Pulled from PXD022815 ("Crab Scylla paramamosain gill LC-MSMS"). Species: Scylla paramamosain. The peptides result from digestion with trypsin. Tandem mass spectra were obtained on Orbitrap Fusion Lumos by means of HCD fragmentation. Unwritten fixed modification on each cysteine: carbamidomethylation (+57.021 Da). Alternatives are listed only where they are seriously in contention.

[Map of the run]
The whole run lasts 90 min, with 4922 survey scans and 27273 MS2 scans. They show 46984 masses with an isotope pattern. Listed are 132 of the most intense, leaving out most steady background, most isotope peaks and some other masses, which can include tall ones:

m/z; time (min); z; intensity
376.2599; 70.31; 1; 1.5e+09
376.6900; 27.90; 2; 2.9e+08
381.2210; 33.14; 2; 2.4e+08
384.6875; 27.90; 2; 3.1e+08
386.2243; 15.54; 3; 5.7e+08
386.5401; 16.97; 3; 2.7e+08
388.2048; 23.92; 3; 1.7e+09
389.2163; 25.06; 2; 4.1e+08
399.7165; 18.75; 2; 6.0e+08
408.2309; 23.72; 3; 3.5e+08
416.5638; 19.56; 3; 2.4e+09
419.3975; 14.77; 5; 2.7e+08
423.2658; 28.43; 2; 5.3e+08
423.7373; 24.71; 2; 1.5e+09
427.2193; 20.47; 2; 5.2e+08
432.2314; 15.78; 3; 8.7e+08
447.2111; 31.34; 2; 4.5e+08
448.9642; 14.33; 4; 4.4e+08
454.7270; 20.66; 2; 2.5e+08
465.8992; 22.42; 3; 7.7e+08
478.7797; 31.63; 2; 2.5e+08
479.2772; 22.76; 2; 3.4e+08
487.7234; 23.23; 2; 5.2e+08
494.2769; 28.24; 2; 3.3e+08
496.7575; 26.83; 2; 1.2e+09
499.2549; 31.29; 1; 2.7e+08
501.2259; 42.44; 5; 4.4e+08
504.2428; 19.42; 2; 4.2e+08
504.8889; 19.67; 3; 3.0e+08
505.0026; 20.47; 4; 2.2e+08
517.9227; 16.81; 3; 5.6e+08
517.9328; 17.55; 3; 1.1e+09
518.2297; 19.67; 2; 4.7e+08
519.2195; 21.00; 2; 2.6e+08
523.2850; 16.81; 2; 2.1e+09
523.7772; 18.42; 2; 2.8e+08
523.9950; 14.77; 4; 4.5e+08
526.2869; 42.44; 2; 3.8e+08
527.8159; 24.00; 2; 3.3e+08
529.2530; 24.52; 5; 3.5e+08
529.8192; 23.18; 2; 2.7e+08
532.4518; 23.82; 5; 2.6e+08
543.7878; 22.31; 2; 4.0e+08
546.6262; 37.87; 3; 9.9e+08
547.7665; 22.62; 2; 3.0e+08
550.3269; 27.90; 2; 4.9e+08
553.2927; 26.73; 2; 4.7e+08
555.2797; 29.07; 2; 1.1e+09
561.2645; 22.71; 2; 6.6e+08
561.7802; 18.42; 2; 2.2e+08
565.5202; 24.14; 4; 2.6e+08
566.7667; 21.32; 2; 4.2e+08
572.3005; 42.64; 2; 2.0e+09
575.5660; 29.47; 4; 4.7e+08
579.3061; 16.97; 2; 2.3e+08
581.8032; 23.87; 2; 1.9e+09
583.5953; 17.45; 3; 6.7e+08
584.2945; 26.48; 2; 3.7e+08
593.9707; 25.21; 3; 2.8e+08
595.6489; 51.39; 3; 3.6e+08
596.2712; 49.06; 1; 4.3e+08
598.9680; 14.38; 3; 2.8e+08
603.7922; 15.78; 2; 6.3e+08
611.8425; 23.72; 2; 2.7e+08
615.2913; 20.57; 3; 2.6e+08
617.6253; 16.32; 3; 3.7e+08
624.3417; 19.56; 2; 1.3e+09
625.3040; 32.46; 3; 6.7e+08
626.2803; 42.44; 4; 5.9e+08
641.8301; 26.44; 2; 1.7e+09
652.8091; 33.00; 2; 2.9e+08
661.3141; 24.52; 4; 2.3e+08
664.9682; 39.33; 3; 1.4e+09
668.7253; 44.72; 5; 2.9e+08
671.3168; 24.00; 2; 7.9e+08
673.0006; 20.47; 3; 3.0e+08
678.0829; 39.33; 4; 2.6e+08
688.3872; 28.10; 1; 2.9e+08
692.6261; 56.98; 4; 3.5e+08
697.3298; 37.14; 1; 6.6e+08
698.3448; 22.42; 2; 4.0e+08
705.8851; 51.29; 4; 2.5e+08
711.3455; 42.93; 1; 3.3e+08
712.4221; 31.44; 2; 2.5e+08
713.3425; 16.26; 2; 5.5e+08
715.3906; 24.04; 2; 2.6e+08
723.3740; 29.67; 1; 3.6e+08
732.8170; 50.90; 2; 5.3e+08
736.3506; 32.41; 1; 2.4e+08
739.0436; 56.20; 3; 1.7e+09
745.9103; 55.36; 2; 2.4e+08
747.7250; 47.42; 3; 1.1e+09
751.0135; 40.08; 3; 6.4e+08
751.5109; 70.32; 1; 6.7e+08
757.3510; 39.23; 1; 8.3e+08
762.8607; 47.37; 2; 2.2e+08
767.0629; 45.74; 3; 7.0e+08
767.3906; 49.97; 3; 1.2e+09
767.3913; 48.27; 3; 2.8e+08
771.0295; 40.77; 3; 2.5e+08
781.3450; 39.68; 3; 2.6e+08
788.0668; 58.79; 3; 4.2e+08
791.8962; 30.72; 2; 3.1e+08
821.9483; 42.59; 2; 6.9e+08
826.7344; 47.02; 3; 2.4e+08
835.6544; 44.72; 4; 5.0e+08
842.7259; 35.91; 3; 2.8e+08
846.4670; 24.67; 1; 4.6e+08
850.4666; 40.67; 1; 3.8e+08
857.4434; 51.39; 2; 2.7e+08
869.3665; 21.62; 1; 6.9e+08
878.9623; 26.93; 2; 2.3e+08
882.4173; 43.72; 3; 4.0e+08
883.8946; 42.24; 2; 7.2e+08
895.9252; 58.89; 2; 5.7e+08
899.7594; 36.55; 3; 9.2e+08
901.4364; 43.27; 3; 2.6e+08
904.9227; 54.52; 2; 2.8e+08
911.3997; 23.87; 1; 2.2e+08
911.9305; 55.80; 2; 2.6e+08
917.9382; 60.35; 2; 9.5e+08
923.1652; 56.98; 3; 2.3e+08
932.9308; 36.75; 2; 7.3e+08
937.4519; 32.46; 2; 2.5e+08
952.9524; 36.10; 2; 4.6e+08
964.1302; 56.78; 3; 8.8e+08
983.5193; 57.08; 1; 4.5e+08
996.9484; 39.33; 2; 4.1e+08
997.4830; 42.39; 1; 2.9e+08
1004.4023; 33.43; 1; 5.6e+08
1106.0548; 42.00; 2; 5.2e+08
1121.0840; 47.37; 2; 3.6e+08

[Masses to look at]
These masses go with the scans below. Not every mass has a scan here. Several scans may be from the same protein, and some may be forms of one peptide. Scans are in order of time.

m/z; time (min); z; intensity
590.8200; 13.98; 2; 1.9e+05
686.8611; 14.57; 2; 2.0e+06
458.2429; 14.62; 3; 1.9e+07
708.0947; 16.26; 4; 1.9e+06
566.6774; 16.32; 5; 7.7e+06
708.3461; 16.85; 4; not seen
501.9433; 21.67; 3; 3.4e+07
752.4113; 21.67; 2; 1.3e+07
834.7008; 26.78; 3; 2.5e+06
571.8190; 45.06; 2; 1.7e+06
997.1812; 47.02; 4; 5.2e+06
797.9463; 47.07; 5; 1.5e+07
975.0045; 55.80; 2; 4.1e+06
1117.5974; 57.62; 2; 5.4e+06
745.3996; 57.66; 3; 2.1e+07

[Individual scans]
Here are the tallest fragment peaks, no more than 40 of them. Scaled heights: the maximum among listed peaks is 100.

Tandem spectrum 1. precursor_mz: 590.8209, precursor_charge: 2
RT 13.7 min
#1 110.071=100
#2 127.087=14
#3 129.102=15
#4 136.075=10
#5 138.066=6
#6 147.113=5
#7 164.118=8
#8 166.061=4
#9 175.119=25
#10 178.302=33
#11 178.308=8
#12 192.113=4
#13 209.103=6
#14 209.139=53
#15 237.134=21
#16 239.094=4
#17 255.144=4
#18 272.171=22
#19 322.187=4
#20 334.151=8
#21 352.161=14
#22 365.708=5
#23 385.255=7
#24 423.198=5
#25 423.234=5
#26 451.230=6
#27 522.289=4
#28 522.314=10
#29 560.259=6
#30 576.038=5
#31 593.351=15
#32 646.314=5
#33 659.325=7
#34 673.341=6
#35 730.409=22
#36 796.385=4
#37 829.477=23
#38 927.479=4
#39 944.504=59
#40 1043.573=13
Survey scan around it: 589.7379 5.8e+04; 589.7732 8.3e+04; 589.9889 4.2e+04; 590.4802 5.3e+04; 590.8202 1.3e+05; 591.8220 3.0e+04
Best candidate: HVDVHAHIPR
Conf.: 0.99
Other contenders: -
From: a variant or close relative of Tyrosinase copper-binding domain-containing protein (O3P69_004988, A0AAW0UDF1)
Matched peaks: y1 = 175.119, y2 = 272.171, y3 = 385.255, y4 = 522.314, y5 = 593.351, y6 = 730.409, y6++ = 365.708, y7 = 829.477, y8 = 944.504, y9 = 1043.573, y9++ = 522.289, b2 = 237.134, b3 = 352.161, b4 = 451.230, b6 = 659.325, b7 = 796.385, y2-NH3 = 255.144, y8-NH3 = 927.479, b3-H2O = 334.151, a2 = 209.139, a4 = 423.234, int. HA = 209.103, int. AHI = 322.187, int. DVHA = 423.198, immonium H = 110.071

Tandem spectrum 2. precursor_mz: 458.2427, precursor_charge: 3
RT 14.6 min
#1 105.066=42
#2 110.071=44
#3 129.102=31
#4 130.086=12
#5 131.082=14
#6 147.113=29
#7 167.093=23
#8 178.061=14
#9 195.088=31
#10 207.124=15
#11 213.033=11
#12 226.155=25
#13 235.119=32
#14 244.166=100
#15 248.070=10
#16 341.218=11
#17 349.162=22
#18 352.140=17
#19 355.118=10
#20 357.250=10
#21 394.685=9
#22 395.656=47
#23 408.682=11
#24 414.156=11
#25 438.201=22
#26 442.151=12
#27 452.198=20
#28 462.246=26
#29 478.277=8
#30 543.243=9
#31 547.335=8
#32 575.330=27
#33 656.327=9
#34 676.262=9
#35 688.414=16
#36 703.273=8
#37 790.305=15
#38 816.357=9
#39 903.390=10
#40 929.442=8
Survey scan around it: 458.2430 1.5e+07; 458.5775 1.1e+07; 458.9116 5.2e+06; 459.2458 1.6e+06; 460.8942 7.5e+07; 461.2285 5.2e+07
Best candidate: SCGHPHNLLLPK
Conf.: 0.99
Other contenders: -
From: a variant or close relative of Tyrosinase copper-binding domain-containing protein (O3P69_004988, A0AAW0UDF1)
Matched peaks: y1 = 147.113, y2 = 244.166, y3 = 357.250, b2 = 248.070, b4 = 442.151, b6 = 676.262, b7 = 790.305, b7++ = 395.656, b8 = 903.390, b8++ = 452.198, y1-H2O = 129.102, y1-NH3 = 130.086, y2-H2O = 226.155, a4 = 414.156, int. GH-CO = 167.093, int. GH = 195.088, int. HP-CO = 207.124, int. HP = 235.119, int. NLL = 341.218, int. PHN = 349.162, int. CGH = 355.118, int. PHNL = 462.246, int. HNLL = 478.277, int. PHNLL = 575.330, int. PHNLLL = 688.414, immonium H = 110.071

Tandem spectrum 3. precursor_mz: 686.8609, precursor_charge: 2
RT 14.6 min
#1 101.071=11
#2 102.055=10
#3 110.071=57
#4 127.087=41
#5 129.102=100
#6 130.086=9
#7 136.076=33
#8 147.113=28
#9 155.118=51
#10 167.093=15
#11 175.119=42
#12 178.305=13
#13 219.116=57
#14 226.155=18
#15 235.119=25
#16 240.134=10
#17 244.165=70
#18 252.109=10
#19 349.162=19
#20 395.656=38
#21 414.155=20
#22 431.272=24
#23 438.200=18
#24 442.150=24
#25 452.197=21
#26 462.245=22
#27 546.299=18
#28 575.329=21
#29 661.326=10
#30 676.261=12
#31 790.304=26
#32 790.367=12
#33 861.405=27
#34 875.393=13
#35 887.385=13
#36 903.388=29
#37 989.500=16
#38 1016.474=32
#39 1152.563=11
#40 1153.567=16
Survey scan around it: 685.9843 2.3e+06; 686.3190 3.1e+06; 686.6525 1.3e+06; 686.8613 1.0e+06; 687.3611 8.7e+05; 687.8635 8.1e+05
Same neutral mass as scan 2, in a different charge state and at about the same time. The peaks in common include that scan's b4, b6, b7, b7++, b8, b8++, y1 and y2.
Best candidate: SCGHPHNLLLPK
Conf.: 0.99
Other contenders: -
From: a variant or close relative of Tyrosinase copper-binding domain-containing protein (O3P69_004988, A0AAW0UDF1)
Matched peaks: y1 = 147.113, y2 = 244.165, b4 = 442.150, b6 = 676.261, b7 = 790.304, b7++ = 395.656, b8 = 903.388, b8++ = 452.197, b9 = 1016.474, y1-H2O = 129.102, y1-NH3 = 130.086, y2-H2O = 226.155, a4 = 414.155, a8 = 875.393, int. PHN = 349.162, int. PHNL = 462.245, int. PHNLL = 575.329, immonium H = 110.071

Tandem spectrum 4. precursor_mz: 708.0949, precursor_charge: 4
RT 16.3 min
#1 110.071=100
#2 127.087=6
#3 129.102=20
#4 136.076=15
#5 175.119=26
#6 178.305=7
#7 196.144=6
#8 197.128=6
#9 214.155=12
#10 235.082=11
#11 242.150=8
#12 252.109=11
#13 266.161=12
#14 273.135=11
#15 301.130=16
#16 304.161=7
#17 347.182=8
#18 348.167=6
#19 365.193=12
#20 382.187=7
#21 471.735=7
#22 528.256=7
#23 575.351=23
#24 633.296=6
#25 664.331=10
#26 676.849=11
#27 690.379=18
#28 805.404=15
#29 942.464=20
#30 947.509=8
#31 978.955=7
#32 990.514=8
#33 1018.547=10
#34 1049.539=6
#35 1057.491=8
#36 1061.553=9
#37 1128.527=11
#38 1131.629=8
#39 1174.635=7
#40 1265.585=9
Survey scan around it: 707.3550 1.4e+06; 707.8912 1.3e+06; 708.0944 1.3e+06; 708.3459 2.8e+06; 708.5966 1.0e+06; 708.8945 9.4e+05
Best candidate: LNHKPFHYNIHYHADHDDTVSIR
Conf.: 0.90
Other contenders: -
From: a variant or close relative of Tyrosinase copper-binding domain-containing protein (O3P69_004988, A0AAW0UDF1)
Matched peaks: y1 = 175.119, y5 = 575.351, y6 = 690.379, y7 = 805.404, y8 = 942.464, y8++ = 471.735, y9 = 1057.491, y10 = 1128.527, y11 = 1265.585, y11++ = 633.296, b3 = 365.193, b3-H2O = 347.182, b3-NH3 = 348.167, int. NH = 252.109, int. HK = 266.161, int. HY-CO = 273.135, int. HY = 301.130, int. PFH = 382.187, int. HYNI = 528.256, immonium H = 110.071, immonium Y = 136.076

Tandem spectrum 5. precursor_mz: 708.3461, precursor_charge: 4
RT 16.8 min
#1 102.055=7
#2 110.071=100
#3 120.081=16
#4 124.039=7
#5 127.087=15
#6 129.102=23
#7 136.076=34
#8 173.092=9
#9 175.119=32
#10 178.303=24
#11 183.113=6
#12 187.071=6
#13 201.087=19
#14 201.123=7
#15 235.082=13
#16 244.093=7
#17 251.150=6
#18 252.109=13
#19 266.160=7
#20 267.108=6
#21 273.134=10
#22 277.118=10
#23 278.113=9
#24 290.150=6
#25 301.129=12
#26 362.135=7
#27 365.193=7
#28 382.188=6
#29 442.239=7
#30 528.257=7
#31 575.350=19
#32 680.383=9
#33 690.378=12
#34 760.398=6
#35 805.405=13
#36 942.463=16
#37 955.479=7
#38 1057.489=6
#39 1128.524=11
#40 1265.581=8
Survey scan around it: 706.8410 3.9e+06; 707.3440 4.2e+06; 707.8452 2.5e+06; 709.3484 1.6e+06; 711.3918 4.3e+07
Best candidate: LNHKPFHYNIHYHADHDDTVSIR at M+1
Conf.: 0.90
Other contenders: -
From: a variant or close relative of Tyrosinase copper-binding domain-containing protein (O3P69_004988, A0AAW0UDF1)
Matched peaks: y1 = 175.119, y5 = 575.350, y6 = 690.378, y7 = 805.405, y8 = 942.463, y9 = 1057.489, y10 = 1128.524, y11 = 1265.581, b3 = 365.193, int. TV-H2O = 183.113, int. AD = 187.071, int. TV = 201.123, int. IH = 251.150, int. NH = 252.109, int. HK = 266.160, int. HY-CO = 273.134, int. YN = 278.113, int. HY = 301.129, int. PFH = 382.188, int. HYNI = 528.257, immonium H = 110.071, immonium F = 120.081, immonium Y = 136.076

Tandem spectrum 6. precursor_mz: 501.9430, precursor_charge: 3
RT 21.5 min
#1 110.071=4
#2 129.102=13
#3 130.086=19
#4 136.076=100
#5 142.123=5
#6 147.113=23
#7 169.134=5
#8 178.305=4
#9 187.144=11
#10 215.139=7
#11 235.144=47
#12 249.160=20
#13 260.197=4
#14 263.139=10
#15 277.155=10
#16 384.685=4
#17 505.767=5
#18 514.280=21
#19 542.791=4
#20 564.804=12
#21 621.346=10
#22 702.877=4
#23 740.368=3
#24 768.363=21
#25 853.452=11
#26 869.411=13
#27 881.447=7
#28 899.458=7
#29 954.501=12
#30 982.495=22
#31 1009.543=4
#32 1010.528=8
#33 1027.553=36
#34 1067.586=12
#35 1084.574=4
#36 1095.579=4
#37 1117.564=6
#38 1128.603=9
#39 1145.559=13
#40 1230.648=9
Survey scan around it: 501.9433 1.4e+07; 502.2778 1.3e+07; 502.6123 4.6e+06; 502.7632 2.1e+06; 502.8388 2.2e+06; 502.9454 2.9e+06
Best candidate: VYLTPVRDENGIK
Conf.: 0.99
Other contenders: -
From: a variant or close relative of Tyrosinase copper-binding domain-containing protein (O3P69_004988, A0AAW0UDF1)
Matched peaks: y1 = 147.113, y2 = 260.197, y9 = 1027.553, y9++ = 514.280, y10 = 1128.603, y10++ = 564.804, y11++ = 621.346, y12++ = 702.877, b2 = 263.139, y1-H2O = 129.102, y1-NH3 = 130.086, y9-H2O = 1009.543, y9-NH3 = 1010.528, y9-NH3++ = 505.767, a2 = 235.144, int. LT-CO = 187.144, int. LT = 215.139, int. YL-CO = 249.160, int. YL = 277.155, immonium Y = 136.076

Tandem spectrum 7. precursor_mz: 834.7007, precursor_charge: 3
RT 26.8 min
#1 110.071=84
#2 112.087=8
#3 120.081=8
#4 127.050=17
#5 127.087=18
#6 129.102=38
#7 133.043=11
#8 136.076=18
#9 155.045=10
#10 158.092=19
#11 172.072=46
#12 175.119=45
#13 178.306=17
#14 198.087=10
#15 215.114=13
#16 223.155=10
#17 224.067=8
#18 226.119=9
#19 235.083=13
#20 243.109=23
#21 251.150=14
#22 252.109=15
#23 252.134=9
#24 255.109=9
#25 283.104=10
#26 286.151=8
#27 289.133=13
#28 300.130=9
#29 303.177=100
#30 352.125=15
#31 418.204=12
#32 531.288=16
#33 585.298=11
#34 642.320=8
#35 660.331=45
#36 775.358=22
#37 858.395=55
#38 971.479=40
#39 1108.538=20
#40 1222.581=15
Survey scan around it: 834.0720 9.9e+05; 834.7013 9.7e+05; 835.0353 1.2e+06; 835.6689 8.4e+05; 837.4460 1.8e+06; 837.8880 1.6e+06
Best candidate: GNAGNCKDGGNAVNHLM(ox)DELDAGR at M+1
Conf.: 0.85
Other contenders: -
From: a variant or close relative of Tyrosinase copper-binding domain-containing protein (O3P69_004988, A0AAW0UDF1)
Matched peaks: y1 = 175.119, y3 = 303.177, y4 = 418.204, y5 = 531.288, y6 = 660.331, y7 = 775.358, b2 = 172.072, b3 = 243.109, b4 = 300.130, y1-NH3 = 158.092, y3-NH3 = 286.151, y6-H2O = 642.320, y8-CH4SO = 858.395, y9-CH4SO = 971.479, y10-CH4SO = 1108.538, y11-CH4SO = 1222.581, b2-NH3 = 155.045, b4-NH3 = 283.104, a3 = 215.114, int. HL-CO = 223.155, int. HL = 251.150, int. NH = 252.109, int. CK = 289.133, immonium H = 110.071, immonium R-NH3 = 112.087, immonium C(cam) = 133.043

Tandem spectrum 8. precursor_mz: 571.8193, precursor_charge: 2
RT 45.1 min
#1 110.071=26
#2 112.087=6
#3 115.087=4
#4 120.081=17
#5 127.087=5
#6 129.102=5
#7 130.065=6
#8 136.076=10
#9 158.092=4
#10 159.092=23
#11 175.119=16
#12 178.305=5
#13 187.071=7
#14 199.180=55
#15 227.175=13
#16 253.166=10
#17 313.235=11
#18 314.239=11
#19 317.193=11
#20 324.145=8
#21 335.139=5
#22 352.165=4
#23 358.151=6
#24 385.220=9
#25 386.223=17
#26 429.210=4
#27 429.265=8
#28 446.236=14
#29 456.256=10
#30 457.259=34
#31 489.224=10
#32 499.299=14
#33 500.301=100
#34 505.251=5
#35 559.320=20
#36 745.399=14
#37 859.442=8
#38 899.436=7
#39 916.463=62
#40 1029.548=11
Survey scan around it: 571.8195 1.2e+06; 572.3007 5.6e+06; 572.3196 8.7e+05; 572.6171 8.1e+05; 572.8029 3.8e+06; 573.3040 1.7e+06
Best candidate: LLGNWLEAAR
Conf.: 0.99
Other contenders: -
From: STI1 domain-containing protein (O3P69_010809, A0AAW0TGB6)
Matched peaks: y1 = 175.119, y3 = 317.193, y4 = 446.236, y5 = 559.320, y6 = 745.399, y7 = 859.442, y8 = 916.463, y9 = 1029.548, b2 = 227.175, y1-NH3 = 158.092, y4-NH3 = 429.210, y8-NH3 = 899.436, a2 = 199.180, int. GNW = 358.151, immonium R-NH3 = 112.087, immonium W = 159.092

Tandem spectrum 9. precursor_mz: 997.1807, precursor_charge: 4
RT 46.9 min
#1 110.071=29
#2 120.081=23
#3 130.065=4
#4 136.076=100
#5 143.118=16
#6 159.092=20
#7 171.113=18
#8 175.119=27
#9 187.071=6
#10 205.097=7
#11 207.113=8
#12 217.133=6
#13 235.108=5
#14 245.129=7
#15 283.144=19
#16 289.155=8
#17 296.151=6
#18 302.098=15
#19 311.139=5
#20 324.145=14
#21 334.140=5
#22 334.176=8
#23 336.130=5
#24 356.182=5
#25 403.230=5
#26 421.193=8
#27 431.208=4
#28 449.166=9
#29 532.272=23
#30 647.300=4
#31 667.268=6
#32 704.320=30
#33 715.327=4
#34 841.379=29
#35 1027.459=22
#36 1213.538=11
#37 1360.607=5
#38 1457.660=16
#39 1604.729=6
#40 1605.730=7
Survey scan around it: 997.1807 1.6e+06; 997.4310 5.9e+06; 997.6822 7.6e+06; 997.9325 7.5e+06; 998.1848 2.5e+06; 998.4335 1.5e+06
Best candidate: VAYFGEDVGM(ox)NSHHVHWHM(ox)DFPFWWHGDEIDR
Conf.: 0.90
Other contenders: -
From: a variant or close relative of Tyrosinase copper-binding domain-containing protein (O3P69_004988, A0AAW0UDF1)
Matched peaks: y1 = 175.119, y3 = 403.230, y4 = 532.272, y5 = 647.300, y6 = 704.320, y7 = 841.379, y7++ = 421.193, y8 = 1027.459, y9 = 1213.538, y10 = 1360.607, y11 = 1457.660, y12 = 1604.729, b2 = 171.113, b3 = 334.176, a2 = 143.118, int. GE = 187.071, int. FG = 205.097, int. AY-CO = 207.113, int. FP-CO = 217.133, int. AY = 235.108, int. FP = 245.129, int. YF-CO = 283.144, int. HW-CO = 296.151, int. GED = 302.098, int. YF = 311.139, int. HW = 324.145, int. FGE = 334.140, int. PFW = 431.208, int. FGED = 449.166, immonium H = 110.071, immonium F = 120.081, immonium Y = 136.076, immonium W = 159.092, y12 M+1 = 1605.730

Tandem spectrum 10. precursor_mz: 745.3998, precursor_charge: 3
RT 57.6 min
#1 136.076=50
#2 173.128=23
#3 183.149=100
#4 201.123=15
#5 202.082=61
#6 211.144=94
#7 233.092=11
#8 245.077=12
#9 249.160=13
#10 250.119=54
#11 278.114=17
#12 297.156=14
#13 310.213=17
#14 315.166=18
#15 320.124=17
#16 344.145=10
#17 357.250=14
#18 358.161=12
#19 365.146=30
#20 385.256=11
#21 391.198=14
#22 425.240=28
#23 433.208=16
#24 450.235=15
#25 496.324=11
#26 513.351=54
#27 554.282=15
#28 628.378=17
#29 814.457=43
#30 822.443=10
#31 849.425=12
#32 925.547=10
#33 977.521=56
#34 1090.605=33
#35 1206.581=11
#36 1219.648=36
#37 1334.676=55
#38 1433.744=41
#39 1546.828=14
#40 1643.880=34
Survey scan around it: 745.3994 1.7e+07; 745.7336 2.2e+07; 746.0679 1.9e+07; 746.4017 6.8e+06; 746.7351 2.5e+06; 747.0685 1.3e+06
Best candidate: LSNYLPLVDELYWDRPIK
Conf.: 0.99
Other contenders: -
From: a variant or close relative of Tyrosinase copper-binding domain-containing protein (O3P69_004988, A0AAW0UDF1)
Matched peaks: y3 = 357.250, y4 = 513.351, y5 = 628.378, y6 = 814.457, y7 = 977.521, y8 = 1090.605, y9 = 1219.648, y10 = 1334.676, y11 = 1433.744, y12 = 1546.828, y13 = 1643.880, y13++ = 822.443, b2 = 201.123, b3 = 315.166, y4-NH3 = 496.324, b3-H2O = 297.156, a2 = 173.128, int. LP-CO = 183.149, int. SN = 202.082, int. LP = 211.144, int. DE = 245.077, int. NY-CO = 250.119, int. NY = 278.114, int. PLV = 310.213, int. VDE = 344.145, int. DEL = 358.161, int. SNY = 365.146, int. NYL = 391.198, int. PLVD = 425.240, int. PLVDE = 554.282, immonium Y = 136.076

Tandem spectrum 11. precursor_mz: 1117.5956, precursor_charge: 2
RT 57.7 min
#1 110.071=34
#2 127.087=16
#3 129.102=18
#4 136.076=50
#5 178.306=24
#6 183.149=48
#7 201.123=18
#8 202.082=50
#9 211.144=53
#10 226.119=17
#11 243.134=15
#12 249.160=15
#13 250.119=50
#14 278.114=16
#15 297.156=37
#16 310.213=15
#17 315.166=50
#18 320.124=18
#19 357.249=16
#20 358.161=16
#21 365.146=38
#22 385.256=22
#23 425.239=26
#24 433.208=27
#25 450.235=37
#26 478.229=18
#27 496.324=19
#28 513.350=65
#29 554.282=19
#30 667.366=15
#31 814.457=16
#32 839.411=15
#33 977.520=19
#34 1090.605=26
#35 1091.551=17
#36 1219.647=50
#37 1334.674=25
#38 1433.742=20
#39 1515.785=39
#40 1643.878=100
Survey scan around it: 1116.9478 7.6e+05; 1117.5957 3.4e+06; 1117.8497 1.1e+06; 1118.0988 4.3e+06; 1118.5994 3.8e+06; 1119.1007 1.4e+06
The same neutral mass as scan 10, at another charge and at about the same time. The peaks in common include scan 10's y4, y6, y7, y8, y9, y10, y11 and y13.
Best candidate: LSNYLPLVDELYWDRPIK
Conf.: 0.99
Other contenders: -
From: a variant or close relative of Tyrosinase copper-binding domain-containing protein (O3P69_004988, A0AAW0UDF1)
Matched peaks: y3 = 357.249, y4 = 513.350, y6 = 814.457, y7 = 977.520, y8 = 1090.605, y9 = 1219.647, y10 = 1334.674, y11 = 1433.742, y13 = 1643.878, b2 = 201.123, b3 = 315.166, b4 = 478.229, y1-H2O = 129.102, y4-NH3 = 496.324, b3-H2O = 297.156, a4 = 450.235, int. LP-CO = 183.149, int. SN = 202.082, int. LP = 211.144, int. EL = 243.134, int. NY-CO = 250.119, int. NY = 278.114, int. PLV = 310.213, int. DEL = 358.161, int. SNY = 365.146, int. PLVD = 425.239, int. PLVDE = 554.282, int. PLVDEL = 667.366, immonium Y = 136.076

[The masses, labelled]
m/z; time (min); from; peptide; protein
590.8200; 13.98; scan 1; HVDVHAHIPR; a variant or close relative of Tyrosinase copper-binding domain-containing protein (A0AAW0UDF1)
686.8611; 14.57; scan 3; SCGHPHNLLLPK; a variant or close relative of Tyrosinase copper-binding domain-containing protein (A0AAW0UDF1)
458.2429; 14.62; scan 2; SCGHPHNLLLPK; a variant or close relative of Tyrosinase copper-binding domain-containing protein (A0AAW0UDF1)
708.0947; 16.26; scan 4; LNHKPFHYNIHYHADHDDTVSIR; a variant or close relative of Tyrosinase copper-binding domain-containing protein (A0AAW0UDF1)
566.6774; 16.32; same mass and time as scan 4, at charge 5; LNHKPFHYNIHYHADHDDTVSIR; a variant or close relative of Tyrosinase copper-binding domain-containing protein (A0AAW0UDF1)
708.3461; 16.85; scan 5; LNHKPFHYNIHYHADHDDTVSIR at M+1; a variant or close relative of Tyrosinase copper-binding domain-containing protein (A0AAW0UDF1)
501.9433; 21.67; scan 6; VYLTPVRDENGIK; a variant or close relative of Tyrosinase copper-binding domain-containing protein (A0AAW0UDF1)
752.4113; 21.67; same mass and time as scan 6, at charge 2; VYLTPVRDENGIK; a variant or close relative of Tyrosinase copper-binding domain-containing protein (A0AAW0UDF1)
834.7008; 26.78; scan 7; GNAGNCKDGGNAVNHLM(ox)DELDAGR at M+1; a variant or close relative of Tyrosinase copper-binding domain-containing protein (A0AAW0UDF1)
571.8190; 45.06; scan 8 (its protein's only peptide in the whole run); LLGNWLEAAR; STI1 domain-containing protein (A0AAW0TGB6) (rests on one peptide)
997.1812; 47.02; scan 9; VAYFGEDVGM(ox)NSHHVHWHM(ox)DFPFWWHGDEIDR; a variant or close relative of Tyrosinase copper-binding domain-containing protein (A0AAW0UDF1)
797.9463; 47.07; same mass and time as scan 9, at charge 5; VAYFGEDVGM(ox)NSHHVHWHM(ox)DFPFWWHGDEIDR; a variant or close relative of Tyrosinase copper-binding domain-containing protein (A0AAW0UDF1)
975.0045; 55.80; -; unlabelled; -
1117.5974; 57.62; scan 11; LSNYLPLVDELYWDRPIK; a variant or close relative of Tyrosinase copper-binding domain-containing protein (A0AAW0UDF1)
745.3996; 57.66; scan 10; LSNYLPLVDELYWDRPIK; a variant or close relative of Tyrosinase copper-binding domain-containing protein (A0AAW0UDF1)

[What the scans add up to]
- Scans 1, 2, 3, 4, 5, 6, 7, 9, 10 and 11: 7 peptides of Tyrosinase copper-binding domain-containing protein (O3P69_004988, A0AAW0UDF1) or of its close relatives.